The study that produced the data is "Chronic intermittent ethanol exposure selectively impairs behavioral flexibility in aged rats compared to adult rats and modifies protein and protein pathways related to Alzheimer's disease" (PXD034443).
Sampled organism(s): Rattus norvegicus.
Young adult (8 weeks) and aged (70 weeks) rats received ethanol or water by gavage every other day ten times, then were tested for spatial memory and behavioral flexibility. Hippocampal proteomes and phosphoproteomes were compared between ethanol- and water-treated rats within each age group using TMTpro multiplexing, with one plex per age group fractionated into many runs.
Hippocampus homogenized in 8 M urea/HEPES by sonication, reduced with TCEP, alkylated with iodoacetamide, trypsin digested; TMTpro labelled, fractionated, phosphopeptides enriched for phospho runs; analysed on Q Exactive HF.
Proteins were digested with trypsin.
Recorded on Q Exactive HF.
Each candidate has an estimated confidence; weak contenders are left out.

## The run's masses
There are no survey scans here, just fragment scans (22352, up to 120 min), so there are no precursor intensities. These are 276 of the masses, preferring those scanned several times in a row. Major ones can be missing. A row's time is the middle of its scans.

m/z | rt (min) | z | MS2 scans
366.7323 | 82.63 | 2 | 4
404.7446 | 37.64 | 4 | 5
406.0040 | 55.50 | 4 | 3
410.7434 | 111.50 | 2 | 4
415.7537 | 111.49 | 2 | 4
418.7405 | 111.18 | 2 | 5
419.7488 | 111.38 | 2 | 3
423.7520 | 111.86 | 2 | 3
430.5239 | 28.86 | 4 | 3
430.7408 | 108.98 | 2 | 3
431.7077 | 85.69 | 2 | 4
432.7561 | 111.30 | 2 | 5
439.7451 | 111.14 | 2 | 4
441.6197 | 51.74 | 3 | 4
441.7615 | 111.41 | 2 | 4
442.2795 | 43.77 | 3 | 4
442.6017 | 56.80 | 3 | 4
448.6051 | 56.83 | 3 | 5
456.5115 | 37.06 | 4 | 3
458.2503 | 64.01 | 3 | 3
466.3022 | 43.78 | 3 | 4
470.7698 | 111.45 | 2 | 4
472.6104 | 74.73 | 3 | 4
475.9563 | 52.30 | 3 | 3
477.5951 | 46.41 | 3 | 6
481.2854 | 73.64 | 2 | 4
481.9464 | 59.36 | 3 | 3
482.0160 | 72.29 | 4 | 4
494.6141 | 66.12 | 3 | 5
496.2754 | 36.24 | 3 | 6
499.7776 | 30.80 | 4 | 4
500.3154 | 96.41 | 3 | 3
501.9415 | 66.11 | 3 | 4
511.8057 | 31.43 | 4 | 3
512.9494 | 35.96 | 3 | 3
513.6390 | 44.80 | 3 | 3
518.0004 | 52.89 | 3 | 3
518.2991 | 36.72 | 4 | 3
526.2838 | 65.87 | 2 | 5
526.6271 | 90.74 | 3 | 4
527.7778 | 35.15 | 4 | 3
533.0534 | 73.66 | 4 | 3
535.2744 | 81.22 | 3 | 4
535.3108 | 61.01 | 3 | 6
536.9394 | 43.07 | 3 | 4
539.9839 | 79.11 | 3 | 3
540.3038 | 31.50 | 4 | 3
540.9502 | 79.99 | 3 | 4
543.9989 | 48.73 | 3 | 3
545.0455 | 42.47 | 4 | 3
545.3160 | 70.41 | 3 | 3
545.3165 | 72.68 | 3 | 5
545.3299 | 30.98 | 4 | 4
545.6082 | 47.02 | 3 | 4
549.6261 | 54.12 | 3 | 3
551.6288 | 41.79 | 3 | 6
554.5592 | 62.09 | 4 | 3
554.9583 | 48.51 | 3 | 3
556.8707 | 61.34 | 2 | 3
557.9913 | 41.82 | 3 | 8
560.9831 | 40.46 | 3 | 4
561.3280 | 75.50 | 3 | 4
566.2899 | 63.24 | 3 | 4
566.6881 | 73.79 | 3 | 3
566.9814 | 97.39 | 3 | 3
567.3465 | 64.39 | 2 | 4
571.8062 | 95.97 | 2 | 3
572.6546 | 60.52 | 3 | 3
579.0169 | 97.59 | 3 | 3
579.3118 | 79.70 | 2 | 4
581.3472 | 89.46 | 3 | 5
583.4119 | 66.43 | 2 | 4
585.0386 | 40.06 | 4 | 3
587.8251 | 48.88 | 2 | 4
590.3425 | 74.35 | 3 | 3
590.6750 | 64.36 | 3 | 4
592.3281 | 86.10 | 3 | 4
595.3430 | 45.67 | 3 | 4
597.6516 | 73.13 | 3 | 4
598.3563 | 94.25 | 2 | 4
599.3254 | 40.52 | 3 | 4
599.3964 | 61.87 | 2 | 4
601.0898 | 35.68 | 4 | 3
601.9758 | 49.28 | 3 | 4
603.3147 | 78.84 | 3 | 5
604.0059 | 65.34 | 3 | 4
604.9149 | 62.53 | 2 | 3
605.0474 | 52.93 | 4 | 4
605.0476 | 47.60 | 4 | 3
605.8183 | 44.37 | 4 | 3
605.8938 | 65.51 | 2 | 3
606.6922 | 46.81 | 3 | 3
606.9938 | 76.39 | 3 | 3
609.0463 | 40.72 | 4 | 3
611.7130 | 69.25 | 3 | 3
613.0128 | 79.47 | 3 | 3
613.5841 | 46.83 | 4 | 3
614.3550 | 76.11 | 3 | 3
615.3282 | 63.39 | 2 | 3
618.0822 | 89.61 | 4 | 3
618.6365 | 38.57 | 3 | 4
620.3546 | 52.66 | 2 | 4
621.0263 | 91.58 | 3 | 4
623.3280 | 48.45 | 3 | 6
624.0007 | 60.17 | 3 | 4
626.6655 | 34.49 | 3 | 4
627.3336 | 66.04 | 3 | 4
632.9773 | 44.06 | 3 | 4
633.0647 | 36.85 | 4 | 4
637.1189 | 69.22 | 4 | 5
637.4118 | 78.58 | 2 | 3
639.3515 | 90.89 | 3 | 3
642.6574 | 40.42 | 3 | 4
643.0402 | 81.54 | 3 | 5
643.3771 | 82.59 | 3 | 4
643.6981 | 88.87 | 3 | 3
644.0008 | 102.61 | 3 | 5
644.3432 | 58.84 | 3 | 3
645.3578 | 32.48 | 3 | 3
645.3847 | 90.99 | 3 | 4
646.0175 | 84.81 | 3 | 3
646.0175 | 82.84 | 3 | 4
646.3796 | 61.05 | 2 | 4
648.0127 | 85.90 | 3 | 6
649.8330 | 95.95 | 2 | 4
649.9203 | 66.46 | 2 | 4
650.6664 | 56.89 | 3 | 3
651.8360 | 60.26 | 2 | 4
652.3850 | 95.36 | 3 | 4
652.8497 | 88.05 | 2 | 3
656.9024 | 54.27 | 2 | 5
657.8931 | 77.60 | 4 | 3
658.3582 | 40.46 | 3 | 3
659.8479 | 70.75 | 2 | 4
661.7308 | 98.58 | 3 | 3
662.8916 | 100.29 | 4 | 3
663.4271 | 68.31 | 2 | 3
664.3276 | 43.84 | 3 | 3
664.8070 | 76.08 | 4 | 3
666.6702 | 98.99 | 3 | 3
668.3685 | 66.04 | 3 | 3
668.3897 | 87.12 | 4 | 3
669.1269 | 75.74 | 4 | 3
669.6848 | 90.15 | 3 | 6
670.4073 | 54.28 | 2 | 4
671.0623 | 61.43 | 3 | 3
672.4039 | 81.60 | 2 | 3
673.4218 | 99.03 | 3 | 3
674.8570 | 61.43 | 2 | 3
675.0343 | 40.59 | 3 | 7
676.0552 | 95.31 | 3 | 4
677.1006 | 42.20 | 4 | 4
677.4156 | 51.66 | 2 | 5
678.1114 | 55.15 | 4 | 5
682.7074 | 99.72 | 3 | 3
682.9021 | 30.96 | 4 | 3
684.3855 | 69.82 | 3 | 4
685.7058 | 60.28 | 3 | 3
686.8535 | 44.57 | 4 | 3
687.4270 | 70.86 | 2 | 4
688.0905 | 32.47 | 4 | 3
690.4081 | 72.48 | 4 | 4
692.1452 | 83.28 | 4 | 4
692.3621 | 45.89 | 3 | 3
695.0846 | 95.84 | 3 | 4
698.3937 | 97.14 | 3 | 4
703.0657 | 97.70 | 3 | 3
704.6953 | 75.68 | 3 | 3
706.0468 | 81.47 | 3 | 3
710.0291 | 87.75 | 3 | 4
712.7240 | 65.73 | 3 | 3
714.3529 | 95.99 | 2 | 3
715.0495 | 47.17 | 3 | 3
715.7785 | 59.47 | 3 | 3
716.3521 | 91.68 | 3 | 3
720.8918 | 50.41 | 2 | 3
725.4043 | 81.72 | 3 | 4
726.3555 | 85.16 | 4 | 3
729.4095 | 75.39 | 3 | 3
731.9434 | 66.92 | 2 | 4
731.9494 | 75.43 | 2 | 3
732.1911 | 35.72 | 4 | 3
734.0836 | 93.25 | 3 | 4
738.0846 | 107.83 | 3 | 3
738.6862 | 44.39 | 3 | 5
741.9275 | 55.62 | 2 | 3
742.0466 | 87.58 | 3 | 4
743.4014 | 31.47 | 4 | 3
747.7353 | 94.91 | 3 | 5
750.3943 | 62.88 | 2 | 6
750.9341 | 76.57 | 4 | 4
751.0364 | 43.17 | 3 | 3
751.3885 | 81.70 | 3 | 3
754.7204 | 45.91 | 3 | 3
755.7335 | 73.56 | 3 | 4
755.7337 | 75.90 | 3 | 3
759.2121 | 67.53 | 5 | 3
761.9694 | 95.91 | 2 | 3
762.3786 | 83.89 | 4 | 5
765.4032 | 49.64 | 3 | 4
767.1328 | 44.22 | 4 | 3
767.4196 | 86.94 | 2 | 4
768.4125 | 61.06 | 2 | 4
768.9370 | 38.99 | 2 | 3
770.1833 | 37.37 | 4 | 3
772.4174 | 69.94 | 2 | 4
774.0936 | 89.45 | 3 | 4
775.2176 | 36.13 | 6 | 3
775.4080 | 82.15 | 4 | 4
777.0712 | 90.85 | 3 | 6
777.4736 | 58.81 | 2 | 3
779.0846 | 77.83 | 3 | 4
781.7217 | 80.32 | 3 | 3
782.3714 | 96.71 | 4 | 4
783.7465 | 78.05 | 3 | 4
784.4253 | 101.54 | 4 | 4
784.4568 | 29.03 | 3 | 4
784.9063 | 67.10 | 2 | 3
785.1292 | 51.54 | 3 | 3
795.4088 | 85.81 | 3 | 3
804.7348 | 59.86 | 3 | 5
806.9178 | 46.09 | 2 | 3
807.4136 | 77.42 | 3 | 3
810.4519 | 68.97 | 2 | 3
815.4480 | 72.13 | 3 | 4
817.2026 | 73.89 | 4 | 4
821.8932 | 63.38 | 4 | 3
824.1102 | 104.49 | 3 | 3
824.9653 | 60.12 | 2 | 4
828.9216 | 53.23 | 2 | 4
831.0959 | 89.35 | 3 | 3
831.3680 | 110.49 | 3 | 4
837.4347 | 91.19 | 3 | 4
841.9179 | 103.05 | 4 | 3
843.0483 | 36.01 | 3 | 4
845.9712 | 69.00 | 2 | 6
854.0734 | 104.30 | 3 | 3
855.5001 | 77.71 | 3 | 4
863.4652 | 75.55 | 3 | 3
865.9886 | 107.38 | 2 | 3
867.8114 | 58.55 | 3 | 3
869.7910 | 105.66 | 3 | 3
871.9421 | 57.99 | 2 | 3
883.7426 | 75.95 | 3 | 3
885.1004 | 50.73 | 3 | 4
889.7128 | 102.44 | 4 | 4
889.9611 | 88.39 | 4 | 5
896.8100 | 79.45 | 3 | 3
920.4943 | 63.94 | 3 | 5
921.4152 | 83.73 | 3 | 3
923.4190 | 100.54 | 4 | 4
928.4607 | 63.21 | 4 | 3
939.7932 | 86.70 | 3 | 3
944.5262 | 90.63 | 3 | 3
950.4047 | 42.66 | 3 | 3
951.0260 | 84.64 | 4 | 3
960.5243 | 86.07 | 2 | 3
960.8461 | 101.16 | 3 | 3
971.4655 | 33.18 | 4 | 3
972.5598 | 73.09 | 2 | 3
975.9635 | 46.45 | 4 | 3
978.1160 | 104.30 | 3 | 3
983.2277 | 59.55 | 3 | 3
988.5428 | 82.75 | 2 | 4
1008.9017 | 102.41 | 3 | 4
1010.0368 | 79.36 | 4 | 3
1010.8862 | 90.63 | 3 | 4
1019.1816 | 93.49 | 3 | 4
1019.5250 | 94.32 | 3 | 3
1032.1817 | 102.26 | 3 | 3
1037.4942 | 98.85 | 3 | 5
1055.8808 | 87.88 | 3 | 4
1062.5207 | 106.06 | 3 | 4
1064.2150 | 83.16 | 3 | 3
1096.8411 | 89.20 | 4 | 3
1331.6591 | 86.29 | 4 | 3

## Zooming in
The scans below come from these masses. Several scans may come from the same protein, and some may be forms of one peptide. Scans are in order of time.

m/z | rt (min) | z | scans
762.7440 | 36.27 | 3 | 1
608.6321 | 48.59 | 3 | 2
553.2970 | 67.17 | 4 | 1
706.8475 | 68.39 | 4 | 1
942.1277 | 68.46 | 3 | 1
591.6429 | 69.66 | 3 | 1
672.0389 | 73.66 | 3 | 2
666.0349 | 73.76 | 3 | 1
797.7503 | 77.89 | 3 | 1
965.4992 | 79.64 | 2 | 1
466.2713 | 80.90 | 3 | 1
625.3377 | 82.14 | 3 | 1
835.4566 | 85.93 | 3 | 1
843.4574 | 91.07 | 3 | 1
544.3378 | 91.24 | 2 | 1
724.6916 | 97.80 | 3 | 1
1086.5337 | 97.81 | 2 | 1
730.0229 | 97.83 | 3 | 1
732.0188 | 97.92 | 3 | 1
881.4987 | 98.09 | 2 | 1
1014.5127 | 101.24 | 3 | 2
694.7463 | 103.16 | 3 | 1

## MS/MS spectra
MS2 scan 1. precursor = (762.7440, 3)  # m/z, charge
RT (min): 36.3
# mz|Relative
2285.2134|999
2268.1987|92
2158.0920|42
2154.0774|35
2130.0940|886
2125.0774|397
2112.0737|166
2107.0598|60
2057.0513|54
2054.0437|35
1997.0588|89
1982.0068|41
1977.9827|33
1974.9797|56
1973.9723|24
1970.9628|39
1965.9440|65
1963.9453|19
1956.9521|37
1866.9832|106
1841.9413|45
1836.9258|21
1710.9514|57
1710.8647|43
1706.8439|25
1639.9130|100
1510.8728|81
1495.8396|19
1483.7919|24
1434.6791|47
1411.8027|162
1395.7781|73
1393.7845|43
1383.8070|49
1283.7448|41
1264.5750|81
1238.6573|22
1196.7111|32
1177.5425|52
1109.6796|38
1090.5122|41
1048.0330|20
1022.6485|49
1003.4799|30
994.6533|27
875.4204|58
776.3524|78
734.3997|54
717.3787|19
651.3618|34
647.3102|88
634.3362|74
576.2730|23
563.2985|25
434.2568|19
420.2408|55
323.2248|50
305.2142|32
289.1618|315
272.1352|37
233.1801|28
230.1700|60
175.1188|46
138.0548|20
What it could be:
  [+304.2071]-DK[+304.2071]GLSSSQVEATADNR - 0.99
Interpreted peaks: 175.1188 = y1; 289.1618 = y2; 576.2730 = y5; 647.3102 = y6; 776.3524 = y7; 875.4204 = y8; 1003.4799 = y9; 1090.5122 = y10; 1177.5425 = y11; 1264.5750 = y12; 1434.6791 = y14; 1866.9832 = y15; 420.2408 = b1; 1022.6485 = b4; 1109.6796 = b5; 1196.7111 = b6; 1283.7448 = b7; 1411.8027 = b8; 1510.8728 = b9; 1639.9130 = b10; 1710.9514 = b11; 272.1352 = y2-NH3; 1393.7845 = b8-H2O; 1048.0330 = b15-NH3^2; 994.6533 = a4; 1383.8070 = a8; 305.2142 = intact tag

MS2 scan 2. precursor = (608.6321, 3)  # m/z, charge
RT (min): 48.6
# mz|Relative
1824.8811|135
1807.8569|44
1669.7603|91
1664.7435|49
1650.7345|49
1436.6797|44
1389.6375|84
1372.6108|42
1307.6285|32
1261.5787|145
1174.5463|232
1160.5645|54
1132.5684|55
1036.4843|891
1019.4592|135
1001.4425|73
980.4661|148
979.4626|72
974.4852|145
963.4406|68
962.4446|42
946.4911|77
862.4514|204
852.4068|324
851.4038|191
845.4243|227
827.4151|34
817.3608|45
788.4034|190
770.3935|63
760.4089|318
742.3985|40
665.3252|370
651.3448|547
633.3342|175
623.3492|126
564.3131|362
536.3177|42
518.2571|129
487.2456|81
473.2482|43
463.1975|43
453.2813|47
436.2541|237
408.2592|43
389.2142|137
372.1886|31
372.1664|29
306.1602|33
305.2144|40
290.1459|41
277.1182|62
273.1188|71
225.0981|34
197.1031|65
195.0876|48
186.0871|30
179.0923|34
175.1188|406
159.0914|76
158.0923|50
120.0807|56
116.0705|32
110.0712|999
What it could be:
  [+304.2071]-MQSHGQWFEVDR - 0.99
Interpreted peaks: 175.1188 = y1; 290.1459 = y2; 389.2142 = y3; 518.2571 = y4; 665.3252 = y5; 851.4038 = y6; 979.4626 = y7; 1036.4843 = y8; 436.2541 = b1; 564.3131 = b2; 651.3448 = b3; 788.4034 = b4; 845.4243 = b5; 487.2456 = b6^2; 158.0923 = y1-NH3; 273.1188 = y2-NH3; 372.1886 = y3-NH3; 962.4446 = y7-NH3; 1019.4592 = y8-NH3; 633.3342 = b3-H2O; 770.3935 = b4-H2O; 827.4151 = b5-H2O; 408.2592 = a1; 536.3177 = a2; 623.3492 = a3; 760.4089 = a4; 186.0871 = int. GQ; 195.0876 = int. HG; 197.1031 = int. SH-CO; 225.0981 = int. SH; 277.1182 = int. FE; 372.1664 = int. GQW; 463.1975 = int. WFE; 110.0712 = H immonium; 120.0807 = F immonium; 159.0914 = W immonium; 305.2144 = intact tag

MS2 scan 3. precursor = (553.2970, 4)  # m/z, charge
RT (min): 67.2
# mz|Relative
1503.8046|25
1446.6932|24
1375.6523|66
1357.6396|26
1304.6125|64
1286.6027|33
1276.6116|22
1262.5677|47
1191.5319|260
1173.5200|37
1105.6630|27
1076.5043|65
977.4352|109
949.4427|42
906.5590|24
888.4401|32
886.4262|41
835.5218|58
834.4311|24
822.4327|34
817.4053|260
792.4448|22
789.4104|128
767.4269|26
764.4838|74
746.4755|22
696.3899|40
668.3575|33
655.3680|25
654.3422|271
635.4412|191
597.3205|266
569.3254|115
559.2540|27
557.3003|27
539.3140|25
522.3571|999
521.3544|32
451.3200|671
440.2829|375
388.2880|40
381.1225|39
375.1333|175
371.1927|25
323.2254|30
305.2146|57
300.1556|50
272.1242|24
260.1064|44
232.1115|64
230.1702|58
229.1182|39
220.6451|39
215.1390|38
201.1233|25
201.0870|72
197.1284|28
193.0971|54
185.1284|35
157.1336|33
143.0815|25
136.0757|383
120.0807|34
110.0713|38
What it could be:
  [+304.2071]-YEGYC[+57.0215]VDLAAEIAK[+304.2071] - 0.99
Interpreted peaks: 451.3200 = y1; 522.3571 = y2; 635.4412 = y3; 764.4838 = y4; 835.5218 = y5; 906.5590 = y6; 597.3205 = b2; 654.3422 = b3; 817.4053 = b4; 977.4352 = b5; 1076.5043 = b6; 1191.5319 = b7; 1304.6125 = b8; 1375.6523 = b9; 1446.6932 = b10; 746.4755 = y4-H2O; 1173.5200 = b7-H2O; 1286.6027 = b8-H2O; 1357.6396 = b9-H2O; 440.2829 = a1; 569.3254 = a2; 789.4104 = a4; 949.4427 = a5; 143.0815 = int. AA; 157.1336 = int. LA-CO; 185.1284 = int. LA; 201.0870 = int. AE; 201.1233 = int. DL-CO; 229.1182 = int. DL; 232.1115 = int. C[+57.0215]V-CO; 260.1064 = int. C[+57.0215]V; 272.1242 = int. AAE; 300.1556 = int. DLA; 371.1927 = int. DLAA; 375.1333 = int. C[+57.0215]VD; 381.1225 = int. GYC[+57.0215]; 136.0757 = Y immonium; 305.2146 = intact tag

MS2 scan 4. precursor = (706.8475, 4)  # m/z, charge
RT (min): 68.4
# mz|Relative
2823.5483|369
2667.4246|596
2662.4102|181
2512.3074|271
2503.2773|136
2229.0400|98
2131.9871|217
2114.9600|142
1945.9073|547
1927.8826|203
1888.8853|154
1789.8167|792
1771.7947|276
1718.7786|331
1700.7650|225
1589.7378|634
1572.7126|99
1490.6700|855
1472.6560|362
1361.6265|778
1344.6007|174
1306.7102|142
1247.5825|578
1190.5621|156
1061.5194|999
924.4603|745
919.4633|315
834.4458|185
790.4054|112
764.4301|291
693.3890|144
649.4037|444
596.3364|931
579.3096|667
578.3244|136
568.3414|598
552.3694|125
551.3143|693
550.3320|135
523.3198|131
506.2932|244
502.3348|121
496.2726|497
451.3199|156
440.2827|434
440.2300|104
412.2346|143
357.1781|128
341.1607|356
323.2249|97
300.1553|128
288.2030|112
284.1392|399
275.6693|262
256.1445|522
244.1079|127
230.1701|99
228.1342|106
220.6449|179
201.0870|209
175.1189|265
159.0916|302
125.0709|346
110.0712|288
What it could be:
  [+304.2071]-QYPWGVAEVENGEHC[+57.0215]DFTILR - 0.99
Interpreted peaks: 175.1189 = y1; 288.2030 = y2; 502.3348 = y4; 649.4037 = y5; 764.4301 = y6; 924.4603 = y7; 1061.5194 = y8; 1190.5621 = y9; 1247.5825 = y10; 1361.6265 = y11; 1490.6700 = y12; 1589.7378 = y13; 1718.7786 = y14; 1789.8167 = y15; 1888.8853 = y16; 1945.9073 = y17; 2131.9871 = y18; 2229.0400 = y19; 596.3364 = b2; 693.3890 = b3; 1344.6007 = y11-NH3; 1472.6560 = y12-H2O; 1572.7126 = y13-NH3; 1700.7650 = y14-H2O; 1771.7947 = y15-H2O; 1927.8826 = y17-H2O; 2114.9600 = y18-NH3; 578.3244 = b2-H2O; 579.3096 = b2-NH3; 919.4633 = b5-NH3; 568.3414 = a2; 201.0870 = int. AE; 228.1342 = int. GVA; 244.1079 = int. WG; 256.1445 = int. PW-CO; 284.1392 = int. PW; 300.1553 = int. VAE; 341.1607 = int. PWG; 357.1781 = int. GVAE; 440.2300 = int. PWGV; 110.0712 = H immonium; 159.0916 = W immonium

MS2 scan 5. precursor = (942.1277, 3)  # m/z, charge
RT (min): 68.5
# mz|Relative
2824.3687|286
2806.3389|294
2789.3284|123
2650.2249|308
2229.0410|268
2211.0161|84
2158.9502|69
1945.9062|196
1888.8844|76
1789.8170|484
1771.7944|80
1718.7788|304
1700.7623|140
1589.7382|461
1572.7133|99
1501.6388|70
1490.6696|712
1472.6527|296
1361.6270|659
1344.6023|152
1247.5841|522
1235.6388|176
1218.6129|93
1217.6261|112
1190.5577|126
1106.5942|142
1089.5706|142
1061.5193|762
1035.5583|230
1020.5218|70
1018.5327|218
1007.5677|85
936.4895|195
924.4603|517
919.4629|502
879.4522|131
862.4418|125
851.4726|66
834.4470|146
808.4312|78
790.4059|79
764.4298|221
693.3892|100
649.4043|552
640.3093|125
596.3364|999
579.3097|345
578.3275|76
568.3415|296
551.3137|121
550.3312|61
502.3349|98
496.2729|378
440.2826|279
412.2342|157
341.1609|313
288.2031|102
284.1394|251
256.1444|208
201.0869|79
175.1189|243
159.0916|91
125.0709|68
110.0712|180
Same neutral mass as scan 4, at another charge and at about the same time. The peaks in common include that scan's y11, y12, y13, y14, y15, y16, y17 and y19.
What it could be:
  [+304.2071]-QYPWGVAEVENGEHC[+57.0215]DFTILR - 0.99
Interpreted peaks: 175.1189 = y1; 288.2031 = y2; 502.3349 = y4; 649.4043 = y5; 764.4298 = y6; 924.4603 = y7; 1061.5193 = y8; 1190.5577 = y9; 1247.5841 = y10; 1361.6270 = y11; 1490.6696 = y12; 1589.7382 = y13; 1718.7788 = y14; 1789.8170 = y15; 1888.8844 = y16; 1945.9062 = y17; 2229.0410 = y19; 596.3364 = b2; 693.3892 = b3; 936.4895 = b5; 1035.5583 = b6; 1106.5942 = b7; 1235.6388 = b8; 1344.6023 = y11-NH3; 1472.6527 = y12-H2O; 1572.7133 = y13-NH3; 1700.7623 = y14-H2O; 1771.7944 = y15-H2O; 2211.0161 = y19-H2O; 578.3275 = b2-H2O; 579.3097 = b2-NH3; 862.4418 = b4-NH3; 919.4629 = b5-NH3; 1018.5327 = b6-NH3; 1089.5706 = b7-NH3; 1217.6261 = b8-H2O; 1218.6129 = b8-NH3; 2158.9502 = b16-NH3; 568.3415 = a2; 1007.5677 = a6; 2824.3687 = parent; 201.0869 = int. AE; 256.1444 = int. PW-CO; 284.1394 = int. PW; 341.1609 = int. PWG; 640.3093 = int. PWGVAE; 110.0712 = H immonium; 159.0916 = W immonium

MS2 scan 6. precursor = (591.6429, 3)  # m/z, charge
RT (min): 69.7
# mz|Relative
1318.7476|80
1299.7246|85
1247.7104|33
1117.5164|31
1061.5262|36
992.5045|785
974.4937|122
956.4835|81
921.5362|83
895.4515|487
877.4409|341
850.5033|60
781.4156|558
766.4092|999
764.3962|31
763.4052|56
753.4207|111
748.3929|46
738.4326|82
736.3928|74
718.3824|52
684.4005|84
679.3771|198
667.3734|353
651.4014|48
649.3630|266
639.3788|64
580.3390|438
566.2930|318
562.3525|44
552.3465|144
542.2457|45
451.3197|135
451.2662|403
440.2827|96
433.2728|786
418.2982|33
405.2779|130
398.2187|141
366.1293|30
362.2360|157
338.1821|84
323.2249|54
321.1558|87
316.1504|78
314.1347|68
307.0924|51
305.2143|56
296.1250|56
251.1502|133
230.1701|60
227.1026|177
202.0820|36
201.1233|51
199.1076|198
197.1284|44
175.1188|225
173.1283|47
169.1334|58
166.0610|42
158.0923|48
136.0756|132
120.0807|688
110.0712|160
What it could be:
  [+304.2071]-GAFSNPESLDLYR - 0.99
Interpreted peaks: 175.1188 = y1; 338.1821 = y2; 451.2662 = y3; 566.2930 = y4; 679.3771 = y5; 766.4092 = y6; 895.4515 = y7; 992.5045 = y8; 362.2360 = b1; 433.2728 = b2; 580.3390 = b3; 667.3734 = b4; 781.4156 = b5; 158.0923 = y1-NH3; 321.1558 = y2-NH3; 748.3929 = y6-H2O; 877.4409 = y7-H2O; 974.4937 = y8-H2O; 649.3630 = b4-H2O; 763.4052 = b5-H2O; 764.3962 = b5-NH3; 405.2779 = a2; 552.3465 = a3; 639.3788 = a4; 753.4207 = a5; 173.1283 = int. SL-CO; 199.1076 = int. PE-CO; 201.1233 = int. SL; 202.0820 = int. SN; 227.1026 = int. PE; 296.1250 = int. PES-H2O; 314.1347 = int. PES; 316.1504 = int. SLD; 542.2457 = int. PESLD; 120.0807 = F immonium; 136.0756 = Y immonium; 305.2143 = intact tag

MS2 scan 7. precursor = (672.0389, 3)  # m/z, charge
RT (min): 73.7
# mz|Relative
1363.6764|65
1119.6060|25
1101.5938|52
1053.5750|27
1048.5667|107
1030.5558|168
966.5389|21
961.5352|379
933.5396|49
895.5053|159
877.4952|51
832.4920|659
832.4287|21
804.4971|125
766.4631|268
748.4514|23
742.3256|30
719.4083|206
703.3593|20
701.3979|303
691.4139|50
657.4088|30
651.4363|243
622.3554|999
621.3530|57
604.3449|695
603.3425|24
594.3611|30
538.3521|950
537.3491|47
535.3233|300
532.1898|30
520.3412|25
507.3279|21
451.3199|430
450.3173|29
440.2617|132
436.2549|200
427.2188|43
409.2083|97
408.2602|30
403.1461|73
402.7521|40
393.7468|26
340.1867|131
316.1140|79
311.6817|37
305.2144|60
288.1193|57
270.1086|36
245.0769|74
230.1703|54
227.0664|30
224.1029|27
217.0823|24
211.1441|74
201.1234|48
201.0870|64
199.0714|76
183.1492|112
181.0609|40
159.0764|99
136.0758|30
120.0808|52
What it could be:
  [+304.2071]-MVSPIESAEDLSK[+304.2071] - 0.99
Interpreted peaks: 451.3199 = y1; 538.3521 = y2; 651.4363 = y3; 766.4631 = y4; 895.5053 = y5; 966.5389 = y6; 1053.5750 = y7; 436.2549 = b1; 535.3233 = b2; 622.3554 = b3; 719.4083 = b4; 832.4920 = b5; 961.5352 = b6; 1048.5667 = b7; 1119.6060 = b8; 1363.6764 = b10; 520.3412 = y2-H2O; 748.4514 = y4-H2O; 877.4952 = y5-H2O; 604.3449 = b3-H2O; 701.3979 = b4-H2O; 1030.5558 = b7-H2O; 1101.5938 = b8-H2O; 408.2602 = a1; 507.3279 = a2; 594.3611 = a3; 691.4139 = a4; 804.4971 = a5; 933.5396 = a6; 159.0764 = int. SA; 183.1492 = int. PI-CO; 199.0714 = int. ES-H2O; 201.0870 = int. AE; 201.1234 = int. LS; 211.1441 = int. PI; 217.0823 = int. ES; 227.0664 = int. ED-H2O; 245.0769 = int. ED; 270.1086 = int. ESA-H2O; 288.1193 = int. ESA; 316.1140 = int. AED; 340.1867 = int. PIE; 403.1461 = int. SAED; 427.2188 = int. SPIE; 305.2144 = intact tag

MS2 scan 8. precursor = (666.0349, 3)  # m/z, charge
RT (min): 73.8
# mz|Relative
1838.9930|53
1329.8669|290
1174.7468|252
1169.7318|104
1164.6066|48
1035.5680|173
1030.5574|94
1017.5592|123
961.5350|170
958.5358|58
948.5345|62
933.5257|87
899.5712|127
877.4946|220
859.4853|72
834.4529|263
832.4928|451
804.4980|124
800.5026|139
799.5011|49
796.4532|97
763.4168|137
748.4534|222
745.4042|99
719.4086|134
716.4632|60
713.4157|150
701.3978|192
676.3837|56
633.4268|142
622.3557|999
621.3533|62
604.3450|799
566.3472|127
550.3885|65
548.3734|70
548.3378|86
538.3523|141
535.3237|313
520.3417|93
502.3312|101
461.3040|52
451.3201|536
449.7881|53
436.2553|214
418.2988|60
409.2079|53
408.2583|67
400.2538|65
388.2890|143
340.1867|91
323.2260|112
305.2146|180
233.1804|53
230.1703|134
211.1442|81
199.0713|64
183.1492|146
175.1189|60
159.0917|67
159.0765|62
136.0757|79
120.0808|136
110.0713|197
Relative to scan 7, the neutral mass is about 18.01 Da lighter. Shared peaks include scan 7's b1, b2, b3, b4, b5, b6 and y1. Moved by the same mass: that scan's y2 to 520.3417, y3 to 633.4268, y4 to 748.4534, y5 to 877.4946, y6 to 948.5345.
What it could be:
  [+304.2071]-MVSPIESAEDLS[-18.0106]K[+304.2071] - 0.80
  another sequence or form - 0.20
Interpreted peaks: 451.3201 = y1; 520.3417 = y2; 633.4268 = y3; 748.4534 = y4; 877.4946 = y5; 948.5345 = y6; 1035.5680 = y7; 1164.6066 = y8; 436.2553 = b1; 535.3237 = b2; 622.3557 = b3; 719.4086 = b4; 832.4928 = b5; 961.5350 = b6; 502.3312 = y2-H2O; 859.4853 = y5-H2O; 1017.5592 = y7-H2O; 604.3450 = b3-H2O; 701.3978 = b4-H2O; 1030.5574 = b7-H2O; 408.2583 = a1; 804.4980 = a5; 159.0765 = int. SA; 183.1492 = int. PI-CO; 211.1442 = int. PI; 340.1867 = int. PIE; 305.2146 = intact tag

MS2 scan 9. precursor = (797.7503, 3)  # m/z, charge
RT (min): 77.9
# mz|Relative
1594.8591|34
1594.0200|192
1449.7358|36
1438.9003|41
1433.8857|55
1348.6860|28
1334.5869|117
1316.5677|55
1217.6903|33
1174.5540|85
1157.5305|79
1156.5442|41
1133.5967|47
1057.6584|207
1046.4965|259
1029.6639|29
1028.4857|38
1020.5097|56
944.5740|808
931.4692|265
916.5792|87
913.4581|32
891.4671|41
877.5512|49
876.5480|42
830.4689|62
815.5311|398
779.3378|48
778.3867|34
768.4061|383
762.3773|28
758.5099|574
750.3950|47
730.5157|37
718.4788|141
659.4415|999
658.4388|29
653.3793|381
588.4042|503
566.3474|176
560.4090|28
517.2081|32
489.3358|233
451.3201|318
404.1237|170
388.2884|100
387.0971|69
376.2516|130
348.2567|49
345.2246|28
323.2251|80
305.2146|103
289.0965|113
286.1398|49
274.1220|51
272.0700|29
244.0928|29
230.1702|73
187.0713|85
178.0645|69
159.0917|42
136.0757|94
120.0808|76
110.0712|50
What it could be:
  [+304.2071]-ALVAVGEIC[+57.0215]QDYDSDK[+304.2071] - 0.99
Interpreted peaks: 451.3201 = y1; 566.3474 = y2; 653.3793 = y3; 768.4061 = y4; 931.4692 = y5; 1046.4965 = y6; 1174.5540 = y7; 1334.5869 = y8; 376.2516 = b1; 489.3358 = b2; 588.4042 = b3; 659.4415 = b4; 758.5099 = b5; 815.5311 = b6; 944.5740 = b7; 1057.6584 = b8; 1217.6903 = b9; 750.3950 = y4-H2O; 913.4581 = y5-H2O; 1028.4857 = y6-H2O; 1156.5442 = y7-H2O; 1157.5305 = y7-NH3; 1316.5677 = y8-H2O; 348.2567 = a1; 560.4090 = a3; 730.5157 = a5; 916.5792 = a7; 1029.6639 = a8; 187.0713 = int. GE; 244.0928 = int. QD; 274.1220 = int. IC[+57.0215]; 286.1398 = int. VGE; 289.0965 = int. C[+57.0215]Q; 404.1237 = int. C[+57.0215]QD; 517.2081 = int. IC[+57.0215]QD; 136.0757 = Y immonium; 305.2146 = intact tag

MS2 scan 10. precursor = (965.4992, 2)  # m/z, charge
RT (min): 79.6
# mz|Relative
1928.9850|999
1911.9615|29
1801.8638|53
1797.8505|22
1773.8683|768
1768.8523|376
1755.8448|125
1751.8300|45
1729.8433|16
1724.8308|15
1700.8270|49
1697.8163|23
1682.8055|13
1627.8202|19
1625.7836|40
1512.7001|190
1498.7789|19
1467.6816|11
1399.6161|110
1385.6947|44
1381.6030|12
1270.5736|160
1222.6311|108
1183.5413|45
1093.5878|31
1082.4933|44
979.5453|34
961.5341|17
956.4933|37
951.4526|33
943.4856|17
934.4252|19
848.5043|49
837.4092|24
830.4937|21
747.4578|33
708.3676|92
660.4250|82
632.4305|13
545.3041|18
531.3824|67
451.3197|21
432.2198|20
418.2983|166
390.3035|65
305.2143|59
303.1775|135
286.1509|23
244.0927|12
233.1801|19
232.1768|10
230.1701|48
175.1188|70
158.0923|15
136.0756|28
What it could be:
  [+304.2071]-LLESTMNEYIEQR - 0.99
Interpreted peaks: 175.1188 = y1; 303.1775 = y2; 432.2198 = y3; 545.3041 = y4; 708.3676 = y5; 837.4092 = y6; 951.4526 = y7; 1082.4933 = y8; 1183.5413 = y9; 1270.5736 = y10; 1399.6161 = y11; 1512.7001 = y12; 418.2983 = b1; 531.3824 = b2; 660.4250 = b3; 747.4578 = b4; 848.5043 = b5; 979.5453 = b6; 1093.5878 = b7; 1222.6311 = b8; 1385.6947 = b9; 1498.7789 = b10; 1627.8202 = b11; 158.0923 = y1-NH3; 286.1509 = y2-NH3; 934.4252 = y7-NH3; 1381.6030 = y11-H2O; 830.4937 = b5-H2O; 961.5341 = b6-H2O; 390.3035 = a1; 632.4305 = a3; 956.4933 = parent-H2O^2; 244.0927 = int. NE; 136.0756 = Y immonium; 305.2143 = intact tag

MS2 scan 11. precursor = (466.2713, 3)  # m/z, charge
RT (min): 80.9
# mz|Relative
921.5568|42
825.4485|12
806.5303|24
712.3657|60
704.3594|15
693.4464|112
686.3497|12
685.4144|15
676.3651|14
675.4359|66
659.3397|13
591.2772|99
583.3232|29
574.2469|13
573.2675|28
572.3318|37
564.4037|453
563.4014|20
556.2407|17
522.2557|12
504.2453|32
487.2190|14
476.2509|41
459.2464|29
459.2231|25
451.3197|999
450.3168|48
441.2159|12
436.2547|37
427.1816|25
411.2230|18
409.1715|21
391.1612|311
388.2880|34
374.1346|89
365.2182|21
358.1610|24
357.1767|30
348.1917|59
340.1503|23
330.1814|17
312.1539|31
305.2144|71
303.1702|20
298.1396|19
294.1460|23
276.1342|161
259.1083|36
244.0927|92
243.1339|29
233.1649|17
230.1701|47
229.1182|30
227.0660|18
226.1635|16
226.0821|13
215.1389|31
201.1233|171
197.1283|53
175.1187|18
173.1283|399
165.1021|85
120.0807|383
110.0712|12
What it could be:
  SLFQDLELK[+304.2071] - 0.99
Interpreted peaks: 451.3197 = y1; 226.1635 = y1^2; 564.4037 = y2; 693.4464 = y3; 806.5303 = y4; 921.5568 = y5; 201.1233 = b2; 348.1917 = b3; 476.2509 = b4; 591.2772 = b5; 704.3594 = b6; 675.4359 = y3-H2O; 330.1814 = b3-H2O; 459.2231 = b4-NH3; 573.2675 = b5-H2O; 574.2469 = b5-NH3; 686.3497 = b6-H2O; 173.1283 = a2; 676.3651 = a6; 215.1389 = int. LE-CO; 229.1182 = int. DL; 243.1339 = int. LE; 244.0927 = int. QD; 276.1342 = int. FQ; 340.1503 = int. DLE-H2O; 357.1767 = int. QDL; 358.1610 = int. DLE; 391.1612 = int. FQD; 504.2453 = int. LFQD; 120.0807 = F immonium; 305.2144 = intact tag

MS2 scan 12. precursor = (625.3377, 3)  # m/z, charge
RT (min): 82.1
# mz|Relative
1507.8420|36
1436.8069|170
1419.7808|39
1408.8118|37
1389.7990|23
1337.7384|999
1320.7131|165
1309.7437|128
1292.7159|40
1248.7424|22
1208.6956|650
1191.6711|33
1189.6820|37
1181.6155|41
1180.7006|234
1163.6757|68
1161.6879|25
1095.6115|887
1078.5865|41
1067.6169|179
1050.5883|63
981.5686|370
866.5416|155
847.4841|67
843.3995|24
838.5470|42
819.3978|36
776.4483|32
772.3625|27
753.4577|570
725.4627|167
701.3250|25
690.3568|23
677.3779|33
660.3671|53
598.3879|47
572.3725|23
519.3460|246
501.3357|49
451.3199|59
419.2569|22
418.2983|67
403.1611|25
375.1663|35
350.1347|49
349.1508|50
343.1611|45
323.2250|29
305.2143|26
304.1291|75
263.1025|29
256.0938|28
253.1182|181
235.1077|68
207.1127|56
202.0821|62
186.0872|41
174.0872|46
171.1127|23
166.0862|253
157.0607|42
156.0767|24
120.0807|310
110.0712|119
What it could be:
  [+304.2071]-LTPHIDNLEVANSF - 0.99
Interpreted peaks: 166.0862 = y1; 253.1182 = y2; 418.2983 = b1; 519.3460 = b2; 753.4577 = b4; 866.5416 = b5; 981.5686 = b6; 1095.6115 = b7; 1208.6956 = b8; 1337.7384 = b9; 1436.8069 = b10; 1507.8420 = b11; 235.1077 = y2-H2O; 349.1508 = y3-H2O; 350.1347 = y3-NH3; 501.3357 = b2-H2O; 598.3879 = b3-H2O; 1078.5865 = b7-NH3; 1191.6711 = b8-NH3; 1320.7131 = b9-NH3; 660.3671 = b9-H2O^2; 1419.7808 = b10-NH3; 725.4627 = a4; 838.5470 = a5; 1067.6169 = a7; 1180.7006 = a8; 1309.7437 = a9; 1408.8118 = a10; 171.1127 = int. VA; 174.0872 = int. NS-CO; 186.0872 = int. AN; 202.0821 = int. NS; 343.1611 = int. IDN; 690.3568 = int. PHIDNL; 110.0712 = H immonium; 120.0807 = F immonium; 305.2143 = intact tag

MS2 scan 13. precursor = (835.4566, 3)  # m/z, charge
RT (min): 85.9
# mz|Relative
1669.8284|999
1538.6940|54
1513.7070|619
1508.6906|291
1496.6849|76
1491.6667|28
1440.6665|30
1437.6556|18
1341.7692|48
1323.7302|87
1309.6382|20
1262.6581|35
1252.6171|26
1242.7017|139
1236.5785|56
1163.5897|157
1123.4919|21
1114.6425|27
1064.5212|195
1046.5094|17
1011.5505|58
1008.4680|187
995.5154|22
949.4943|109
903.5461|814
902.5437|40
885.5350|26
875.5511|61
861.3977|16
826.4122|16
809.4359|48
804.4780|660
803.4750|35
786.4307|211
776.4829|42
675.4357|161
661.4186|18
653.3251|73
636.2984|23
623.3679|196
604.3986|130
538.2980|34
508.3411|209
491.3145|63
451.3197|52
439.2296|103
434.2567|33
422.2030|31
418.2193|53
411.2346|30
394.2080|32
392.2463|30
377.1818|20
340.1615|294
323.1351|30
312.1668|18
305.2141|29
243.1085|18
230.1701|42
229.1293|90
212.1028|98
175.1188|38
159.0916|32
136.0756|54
What it could be:
  [+304.2071]-SVLAEVPNQVVDYYN[+0.9840]GK[+304.2071] - 0.99
Interpreted peaks: 451.3197 = y1; 508.3411 = y2; 623.3679 = y3; 786.4307 = y4; 949.4943 = y5; 1064.5212 = y6; 1163.5897 = y7; 1262.6581 = y8; 392.2463 = b1; 491.3145 = b2; 604.3986 = b3; 675.4357 = b4; 804.4780 = b5; 903.5461 = b6; 1114.6425 = b8; 1242.7017 = b9; 1341.7692 = b10; 1046.5094 = y6-H2O; 885.5350 = b6-H2O; 776.4829 = a5; 875.5511 = a6; 212.1028 = int. PN; 243.1085 = int. NQ; 340.1615 = int. PNQ; 439.2296 = int. VPNQ; 538.2980 = int. PNQVV; 653.3251 = int. PNQVVD; 136.0756 = Y immonium; 305.2141 = intact tag

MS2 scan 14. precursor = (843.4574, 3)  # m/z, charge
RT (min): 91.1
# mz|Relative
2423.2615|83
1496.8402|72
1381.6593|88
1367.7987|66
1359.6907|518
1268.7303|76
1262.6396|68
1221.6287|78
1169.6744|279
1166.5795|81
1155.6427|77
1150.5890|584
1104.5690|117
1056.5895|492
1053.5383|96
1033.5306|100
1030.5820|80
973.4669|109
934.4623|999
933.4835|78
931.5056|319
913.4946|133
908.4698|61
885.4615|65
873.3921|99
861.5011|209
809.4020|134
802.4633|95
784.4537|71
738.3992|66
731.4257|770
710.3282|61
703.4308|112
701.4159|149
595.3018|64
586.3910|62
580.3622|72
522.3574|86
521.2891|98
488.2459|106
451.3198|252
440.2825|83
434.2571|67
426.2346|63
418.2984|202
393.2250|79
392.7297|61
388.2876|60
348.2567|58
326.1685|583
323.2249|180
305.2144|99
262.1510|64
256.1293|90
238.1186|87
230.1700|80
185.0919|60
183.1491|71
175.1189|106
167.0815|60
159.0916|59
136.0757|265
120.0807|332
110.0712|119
What it could be:
  [+304.2071]-ESPLPIDIPSAAVPSYVPESR - 0.99
Interpreted peaks: 175.1189 = y1; 262.1510 = y2; 488.2459 = y4; 934.4623 = y8; 1033.5306 = y9; 1104.5690 = y10; 1262.6396 = y12; 1359.6907 = y13; 434.2571 = b1; 521.2891 = b2; 731.4257 = b4; 1056.5895 = b7; 1169.6744 = b8; 703.4308 = a4; 238.1186 = int. PSA-H2O; 256.1293 = int. PSA; 326.1685 = int. PID; 426.2346 = int. PSAAV; 136.0757 = Y immonium; 305.2144 = intact tag

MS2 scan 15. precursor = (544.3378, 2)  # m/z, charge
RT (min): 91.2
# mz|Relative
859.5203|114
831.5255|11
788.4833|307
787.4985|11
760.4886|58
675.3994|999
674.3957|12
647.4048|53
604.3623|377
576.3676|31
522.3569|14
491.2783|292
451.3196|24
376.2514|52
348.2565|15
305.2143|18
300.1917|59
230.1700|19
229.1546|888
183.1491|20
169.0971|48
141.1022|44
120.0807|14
What it could be:
  [+304.2071]-ADIAIAPL - 0.99
Interpreted peaks: 229.1546 = y2; 300.1917 = y3; 376.2514 = b1; 491.2783 = b2; 604.3623 = b3; 675.3994 = b4; 788.4833 = b5; 859.5203 = b6; 348.2565 = a1; 576.3676 = a3; 647.4048 = a4; 760.4886 = a5; 831.5255 = a6; 141.1022 = int. AP-CO; 169.0971 = int. AP; 305.2143 = intact tag

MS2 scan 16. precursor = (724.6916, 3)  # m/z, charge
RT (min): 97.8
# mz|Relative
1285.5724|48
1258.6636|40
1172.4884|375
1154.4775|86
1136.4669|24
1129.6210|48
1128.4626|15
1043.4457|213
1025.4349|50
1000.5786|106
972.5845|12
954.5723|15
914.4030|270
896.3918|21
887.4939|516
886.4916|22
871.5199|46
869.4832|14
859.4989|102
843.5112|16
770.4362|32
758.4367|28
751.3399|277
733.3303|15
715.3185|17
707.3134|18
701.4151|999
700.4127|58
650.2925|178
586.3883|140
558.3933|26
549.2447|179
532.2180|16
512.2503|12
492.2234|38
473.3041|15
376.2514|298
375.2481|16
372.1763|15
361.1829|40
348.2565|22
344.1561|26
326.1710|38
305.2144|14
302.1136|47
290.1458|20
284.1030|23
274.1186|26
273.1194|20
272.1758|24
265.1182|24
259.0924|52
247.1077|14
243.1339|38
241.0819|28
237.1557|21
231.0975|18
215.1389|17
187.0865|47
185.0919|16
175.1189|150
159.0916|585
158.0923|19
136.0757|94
What it could be:
  [+304.2071]-APIDWIEEYTTGMADR - 0.99
Interpreted peaks: 175.1189 = y1; 290.1458 = y2; 361.1829 = y3; 492.2234 = y4; 549.2447 = y5; 650.2925 = y6; 751.3399 = y7; 914.4030 = y8; 1043.4457 = y9; 1172.4884 = y10; 1285.5724 = y11; 376.2514 = b1; 473.3041 = b2; 586.3883 = b3; 701.4151 = b4; 887.4939 = b5; 1000.5786 = b6; 1129.6210 = b7; 1258.6636 = b8; 158.0923 = y1-NH3; 273.1194 = y2-NH3; 344.1561 = y3-NH3; 532.2180 = y5-NH3; 733.3303 = y7-H2O; 896.3918 = y8-H2O; 1025.4349 = y9-H2O; 1154.4775 = y10-H2O; 869.4832 = b5-H2O; 348.2565 = a1; 558.3933 = a3; 859.4989 = a5; 972.5845 = a6; 215.1389 = int. IE-CO; 231.0975 = int. EE-CO; 241.0819 = int. EE-H2O; 243.1339 = int. IE; 247.1077 = int. YT-H2O; 259.0924 = int. EE; 265.1182 = int. YT; 274.1186 = int. DW-CO; 302.1136 = int. DW; 326.1710 = int. PID; 372.1763 = int. IEE; 512.2503 = int. PIDW; 136.0757 = Y immonium; 159.0916 = W immonium; 305.2144 = intact tag

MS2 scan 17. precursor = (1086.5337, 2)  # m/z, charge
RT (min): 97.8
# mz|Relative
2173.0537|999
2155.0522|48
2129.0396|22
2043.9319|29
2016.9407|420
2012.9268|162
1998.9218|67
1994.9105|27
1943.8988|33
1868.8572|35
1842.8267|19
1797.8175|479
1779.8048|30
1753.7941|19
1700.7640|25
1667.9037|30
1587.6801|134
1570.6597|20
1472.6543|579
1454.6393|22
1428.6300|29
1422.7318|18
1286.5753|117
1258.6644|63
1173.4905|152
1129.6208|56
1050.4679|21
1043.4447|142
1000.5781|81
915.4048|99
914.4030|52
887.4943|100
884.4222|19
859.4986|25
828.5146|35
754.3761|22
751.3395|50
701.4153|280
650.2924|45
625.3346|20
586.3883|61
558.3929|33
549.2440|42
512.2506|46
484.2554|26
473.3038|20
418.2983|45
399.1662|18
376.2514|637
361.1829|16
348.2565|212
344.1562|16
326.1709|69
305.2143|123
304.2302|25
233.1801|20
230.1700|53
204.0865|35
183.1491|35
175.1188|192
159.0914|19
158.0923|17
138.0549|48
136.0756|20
Same neutral mass as scan 16, in a different charge state and at about the same time. The peaks in common include scan 16's b8, y1, y3, y5, y6, y7, y8 and y9.
What it could be:
  [+304.2071]-APIDWIEEYTTGMADR - 0.99
Interpreted peaks: 175.1188 = y1; 361.1829 = y3; 549.2440 = y5; 650.2924 = y6; 751.3395 = y7; 914.4030 = y8; 1043.4447 = y9; 376.2514 = b1; 473.3038 = b2; 586.3883 = b3; 701.4153 = b4; 887.4943 = b5; 1000.5781 = b6; 1129.6208 = b7; 1258.6644 = b8; 158.0923 = y1-NH3; 344.1562 = y3-NH3; 348.2565 = a1; 558.3929 = a3; 859.4986 = a5; 326.1709 = int. PID; 512.2506 = int. PIDW; 625.3346 = int. PIDWI; 754.3761 = int. PIDWIE; 136.0756 = Y immonium; 159.0914 = W immonium; 305.2143 = intact tag

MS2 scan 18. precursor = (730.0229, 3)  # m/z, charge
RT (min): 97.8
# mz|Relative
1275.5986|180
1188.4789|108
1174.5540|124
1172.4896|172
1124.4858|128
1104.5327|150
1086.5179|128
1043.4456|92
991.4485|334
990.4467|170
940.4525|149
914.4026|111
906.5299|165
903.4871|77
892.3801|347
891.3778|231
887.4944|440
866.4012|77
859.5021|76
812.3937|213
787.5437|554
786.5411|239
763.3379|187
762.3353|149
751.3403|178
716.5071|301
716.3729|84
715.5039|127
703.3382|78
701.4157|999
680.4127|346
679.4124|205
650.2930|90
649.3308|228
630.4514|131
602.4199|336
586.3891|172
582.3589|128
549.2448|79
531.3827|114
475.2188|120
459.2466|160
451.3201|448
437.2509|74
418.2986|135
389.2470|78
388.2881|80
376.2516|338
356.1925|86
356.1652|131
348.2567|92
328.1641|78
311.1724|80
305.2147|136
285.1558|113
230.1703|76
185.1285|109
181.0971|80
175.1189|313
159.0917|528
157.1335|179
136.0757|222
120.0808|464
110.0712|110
Compared with scan 16, this peptide measures about 15.99 Da heavier. Recurring here: that scan's b4, y1, y5, y6, y7, y8, y9 and y10. Shifted by that mass: scan 16's b5 to 903.4871.
What it could be:
  [+304.2071]-APIDW[+15.9949]IEEYTTGMADR - 0.99
Interpreted peaks: 175.1189 = y1; 181.0971 = y3^2; 549.2448 = y5; 650.2930 = y6; 751.3403 = y7; 914.4026 = y8; 1043.4456 = y9; 1172.4896 = y10; 376.2516 = b1; 586.3891 = b3; 701.4157 = b4; 903.4871 = b5; 348.2567 = a1; 136.0757 = Y immonium; 159.0917 = W immonium; 305.2147 = intact tag
Likely co-fragmented peptide: [+304.2071]-ILALAPTFEMNPMK[+304.2071] [z=3] - 451.3201 = y1; 531.3827 = b2; 582.3589 = y2; 602.4199 = b3; 679.4124 = y3; 715.5039 = b4; 786.5411 = b5

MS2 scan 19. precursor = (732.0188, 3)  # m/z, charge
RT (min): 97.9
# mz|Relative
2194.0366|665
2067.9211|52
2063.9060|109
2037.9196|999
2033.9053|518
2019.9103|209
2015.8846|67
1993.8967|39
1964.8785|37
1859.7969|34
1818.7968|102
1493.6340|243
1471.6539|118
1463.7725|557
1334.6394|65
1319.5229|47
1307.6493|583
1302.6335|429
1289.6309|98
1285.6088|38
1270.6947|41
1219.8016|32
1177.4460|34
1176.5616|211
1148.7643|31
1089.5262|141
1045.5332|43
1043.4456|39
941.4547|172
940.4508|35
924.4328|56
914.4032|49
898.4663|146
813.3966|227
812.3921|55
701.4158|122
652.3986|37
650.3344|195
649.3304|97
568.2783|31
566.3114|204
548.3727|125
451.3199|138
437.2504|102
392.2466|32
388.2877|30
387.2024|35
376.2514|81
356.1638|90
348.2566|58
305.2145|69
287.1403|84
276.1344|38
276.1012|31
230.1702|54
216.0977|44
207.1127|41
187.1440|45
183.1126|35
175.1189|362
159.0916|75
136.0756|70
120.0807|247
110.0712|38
What it could be:
  [+304.2071]-APIDWIEEYTTGMADR plus a sodium ion in place of a proton (+21.982 Da), site not determined - 0.35
  another sequence or form - 0.65
Interpreted peaks: 175.1189 = y1; 914.4032 = y8; 1043.4456 = y9; 1493.6340 = y12; 1818.7968 = y15; 376.2514 = b1; 701.4158 = b4; 1177.4460 = y10-NH3; 348.2566 = a1; 2194.0366 = parent; 136.0756 = Y immonium; 159.0916 = W immonium; 305.2145 = intact tag

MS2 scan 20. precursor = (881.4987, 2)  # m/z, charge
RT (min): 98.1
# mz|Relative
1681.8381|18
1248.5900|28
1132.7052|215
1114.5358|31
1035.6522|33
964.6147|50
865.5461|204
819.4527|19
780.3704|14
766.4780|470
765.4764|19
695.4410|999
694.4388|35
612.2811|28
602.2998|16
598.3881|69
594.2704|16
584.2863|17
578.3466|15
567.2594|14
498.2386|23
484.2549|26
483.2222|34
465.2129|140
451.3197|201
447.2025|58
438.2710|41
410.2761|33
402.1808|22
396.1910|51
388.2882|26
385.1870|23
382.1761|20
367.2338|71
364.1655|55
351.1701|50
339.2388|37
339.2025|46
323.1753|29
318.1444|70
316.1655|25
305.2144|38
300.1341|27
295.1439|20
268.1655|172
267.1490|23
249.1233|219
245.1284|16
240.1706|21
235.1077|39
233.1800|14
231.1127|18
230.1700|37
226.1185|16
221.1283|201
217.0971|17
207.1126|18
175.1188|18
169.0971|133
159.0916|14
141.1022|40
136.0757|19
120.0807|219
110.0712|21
What it could be:
  TFFSFPAVVAPFK[+304.2071] - 0.99
Interpreted peaks: 451.3197 = y1; 598.3881 = y2; 695.4410 = y3; 766.4780 = y4; 865.5461 = y5; 964.6147 = y6; 1035.6522 = y7; 1132.7052 = y8; 249.1233 = b2; 396.1910 = b3; 483.2222 = b4; 231.1127 = b2-H2O; 465.2129 = b4-H2O; 612.2811 = b5-H2O; 780.3704 = b7-H2O; 221.1283 = a2; 141.1022 = int. PA-CO; 169.0971 = int. PA; 207.1126 = int. FS-CO; 217.0971 = int. FS-H2O; 235.1077 = int. FS; 245.1284 = int. FP; 267.1490 = int. FF-CO; 268.1655 = int. PAV; 295.1439 = int. FF; 316.1655 = int. FPA; 364.1655 = int. FFS-H2O; 367.2338 = int. PAVV; 382.1761 = int. FFS; 438.2710 = int. PAVVA; 120.0807 = F immonium; 305.2144 = intact tag

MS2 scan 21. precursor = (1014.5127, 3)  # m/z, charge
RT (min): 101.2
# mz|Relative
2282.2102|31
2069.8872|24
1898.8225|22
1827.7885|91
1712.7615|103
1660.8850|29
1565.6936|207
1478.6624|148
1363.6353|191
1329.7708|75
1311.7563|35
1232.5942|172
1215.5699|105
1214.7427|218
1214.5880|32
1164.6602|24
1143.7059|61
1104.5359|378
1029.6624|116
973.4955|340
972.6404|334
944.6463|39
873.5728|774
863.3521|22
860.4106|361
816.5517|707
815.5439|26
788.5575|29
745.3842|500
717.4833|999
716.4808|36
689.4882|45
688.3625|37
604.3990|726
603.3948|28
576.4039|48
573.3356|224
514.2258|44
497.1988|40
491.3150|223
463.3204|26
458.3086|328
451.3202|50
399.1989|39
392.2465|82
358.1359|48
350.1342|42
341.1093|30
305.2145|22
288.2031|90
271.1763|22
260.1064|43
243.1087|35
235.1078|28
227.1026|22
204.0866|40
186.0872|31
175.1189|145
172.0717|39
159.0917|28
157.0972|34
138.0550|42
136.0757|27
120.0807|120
What it could be:
  [+304.2071]-SVIIVGVGNADFSDMQMLDGDDGILR - 0.99
Interpreted peaks: 175.1189 = y1; 288.2031 = y2; 458.3086 = y4; 573.3356 = y5; 688.3625 = y6; 745.3842 = y7; 860.4106 = y8; 973.4955 = y9; 1104.5359 = y10; 1232.5942 = y11; 1363.6353 = y12; 1478.6624 = y13; 1565.6936 = y14; 1712.7615 = y15; 1827.7885 = y16; 1898.8225 = y17; 2069.8872 = y19; 392.2465 = b1; 491.3150 = b2; 604.3990 = b3; 717.4833 = b4; 816.5517 = b5; 873.5728 = b6; 972.6404 = b7; 1029.6624 = b8; 1143.7059 = b9; 1214.7427 = b10; 1329.7708 = b11; 271.1763 = y2-NH3; 1214.5880 = y11-H2O; 1215.5699 = y11-NH3; 1311.7563 = b11-H2O; 1660.8850 = b14-H2O; 463.3204 = a2; 576.4039 = a3; 689.4882 = a4; 788.5575 = a5; 944.6463 = a7; 157.0972 = int. VG; 172.0717 = int. GN; 186.0872 = int. NA; 235.1078 = int. FS; 243.1087 = int. GNA; 260.1064 = int. MQ; 350.1342 = int. DFS; 358.1359 = int. GNAD; 120.0807 = F immonium; 305.2145 = intact tag

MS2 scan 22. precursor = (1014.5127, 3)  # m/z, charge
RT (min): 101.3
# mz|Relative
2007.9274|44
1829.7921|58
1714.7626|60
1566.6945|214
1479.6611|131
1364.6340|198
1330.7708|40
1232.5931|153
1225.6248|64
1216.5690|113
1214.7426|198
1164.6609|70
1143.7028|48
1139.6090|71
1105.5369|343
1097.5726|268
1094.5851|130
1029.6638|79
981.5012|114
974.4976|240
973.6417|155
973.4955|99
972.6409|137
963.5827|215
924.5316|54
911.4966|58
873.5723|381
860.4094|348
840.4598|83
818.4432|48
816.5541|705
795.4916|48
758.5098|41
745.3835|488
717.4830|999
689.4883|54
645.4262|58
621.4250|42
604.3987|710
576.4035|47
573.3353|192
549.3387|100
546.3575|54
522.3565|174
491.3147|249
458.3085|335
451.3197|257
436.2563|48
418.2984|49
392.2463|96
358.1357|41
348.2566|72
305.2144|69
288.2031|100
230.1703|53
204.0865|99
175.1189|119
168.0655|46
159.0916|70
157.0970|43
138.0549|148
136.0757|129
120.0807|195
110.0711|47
Same precursor as scan 21 and at about the same time. Shared peaks include scan 21's y1, y2, y4, y5, y7, y8, y9 and y11.
What it could be:
  [+304.2071]-SVIIVGVGNADFSDMQMLDGDDGILR - 0.99
Interpreted peaks: 175.1189 = y1; 288.2031 = y2; 458.3085 = y4; 573.3353 = y5; 745.3835 = y7; 860.4094 = y8; 973.4955 = y9; 1232.5931 = y11; 392.2463 = b1; 491.3147 = b2; 604.3987 = b3; 717.4830 = b4; 816.5541 = b5; 873.5723 = b6; 972.6409 = b7; 1029.6638 = b8; 1143.7028 = b9; 1214.7426 = b10; 576.4035 = a3; 689.4883 = a4; 157.0970 = int. VG; 358.1357 = int. GNAD; 120.0807 = F immonium; 305.2144 = intact tag; 973.6417 = b7+i

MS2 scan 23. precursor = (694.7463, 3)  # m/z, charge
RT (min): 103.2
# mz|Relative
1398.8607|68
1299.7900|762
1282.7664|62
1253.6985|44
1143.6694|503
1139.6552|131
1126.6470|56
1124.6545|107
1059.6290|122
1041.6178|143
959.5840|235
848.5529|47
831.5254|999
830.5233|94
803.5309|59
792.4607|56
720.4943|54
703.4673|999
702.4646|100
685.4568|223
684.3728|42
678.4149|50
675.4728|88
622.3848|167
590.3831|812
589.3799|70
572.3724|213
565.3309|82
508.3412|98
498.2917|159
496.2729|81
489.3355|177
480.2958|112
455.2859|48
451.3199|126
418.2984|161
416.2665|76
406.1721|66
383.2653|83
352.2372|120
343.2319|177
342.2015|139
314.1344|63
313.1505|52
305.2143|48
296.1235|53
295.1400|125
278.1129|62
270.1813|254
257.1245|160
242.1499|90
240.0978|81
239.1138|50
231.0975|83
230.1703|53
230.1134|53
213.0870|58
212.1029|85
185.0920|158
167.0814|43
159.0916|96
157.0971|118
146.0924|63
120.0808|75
What it could be:
  [+304.2071]-IGAAFTRFQTLRLQR - 0.35
  another sequence or form - 0.65
Interpreted peaks: 416.2665 = y3; 572.3724 = y4; 685.4568 = y5; 343.2319 = y5^2; 418.2984 = b1; 120.0808 = F immonium

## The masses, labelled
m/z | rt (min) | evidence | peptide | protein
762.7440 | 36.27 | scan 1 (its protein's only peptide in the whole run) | [+304.2071]-DK[+304.2071]GLSSSQVEATADNR | Armcx4 (rests on one peptide)
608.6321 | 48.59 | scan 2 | [+304.2071]-MQSHGQWFEVDR | Cpne4
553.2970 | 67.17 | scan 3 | [+304.2071]-YEGYC[+57.0215]VDLAAEIAK[+304.2071] | Gria2
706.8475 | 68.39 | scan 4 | [+304.2071]-QYPWGVAEVENGEHC[+57.0215]DFTILR | Septin7
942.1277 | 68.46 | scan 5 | [+304.2071]-QYPWGVAEVENGEHC[+57.0215]DFTILR | Septin7
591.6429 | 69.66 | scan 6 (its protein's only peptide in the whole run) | [+304.2071]-GAFSNPESLDLYR | Aacs (rests on one peptide)
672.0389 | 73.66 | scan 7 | [+304.2071]-MVSPIESAEDLSK[+304.2071] | Gria2
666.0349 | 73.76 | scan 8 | [+304.2071]-MVSPIESAEDLS[-18.0106]K[+304.2071] (uncertain) | Gria2, if the peptide is right
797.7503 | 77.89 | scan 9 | [+304.2071]-ALVAVGEIC[+57.0215]QDYDSDK[+304.2071] | Cpne4
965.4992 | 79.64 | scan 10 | [+304.2071]-LLESTMNEYIEQR | Gria2 (or a close relative)
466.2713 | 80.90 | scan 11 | SLFQDLELK[+304.2071] | Gria2
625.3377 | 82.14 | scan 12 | [+304.2071]-LTPHIDNLEVANSF | Gria2
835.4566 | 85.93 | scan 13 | [+304.2071]-SVLAEVPNQVVDYYN[+0.9840]GK[+304.2071] | Cpne4
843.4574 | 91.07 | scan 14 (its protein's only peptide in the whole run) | [+304.2071]-ESPLPIDIPSAAVPSYVPESR | Rc3h1 (rests on one peptide)
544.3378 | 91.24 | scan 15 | [+304.2071]-ADIAIAPL | Gria2
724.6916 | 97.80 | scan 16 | [+304.2071]-APIDWIEEYTTGMADR | Alg2
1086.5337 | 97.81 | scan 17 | [+304.2071]-APIDWIEEYTTGMADR | Alg2
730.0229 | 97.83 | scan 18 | [+304.2071]-APIDW[+15.9949]IEEYTTGMADR | Alg2
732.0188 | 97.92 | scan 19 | [+304.2071]-APIDWIEEYTTGMADR with a sodium ion in place of a proton (+21.982 Da) (unlocalised) (only a guess) | Alg2, if the peptide is right
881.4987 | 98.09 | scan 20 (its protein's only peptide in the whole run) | TFFSFPAVVAPFK[+304.2071] | Gars1 (rests on one peptide)
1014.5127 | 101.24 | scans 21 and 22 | [+304.2071]-SVIIVGVGNADFSDMQMLDGDDGILR | Cpne4
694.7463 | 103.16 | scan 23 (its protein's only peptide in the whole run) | [+304.2071]-IGAAFTRFQTLRLQR (only a guess) | Top3a, if the peptide is right (rests on one peptide)

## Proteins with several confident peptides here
- Scans 2, 9, 13, 21 and 22: 4 peptides of Copine 4 (Cpne4, A0ABK0LVU1). These scans cover residues 70-81, 359-374, 484-509 and 540-556 of its 575 residues.
- Scans 3, 7, 10, 11, 12 and 15: 6 peptides of Glutamate receptor 2 (Gria2, P19491). These scans cover residues 58-71, 194-202, 442-455, 493-500, 650-662 and 724-736 of its 883 residues. 1 of the peptides could also come from a close relative. Scan 8 may belong here too.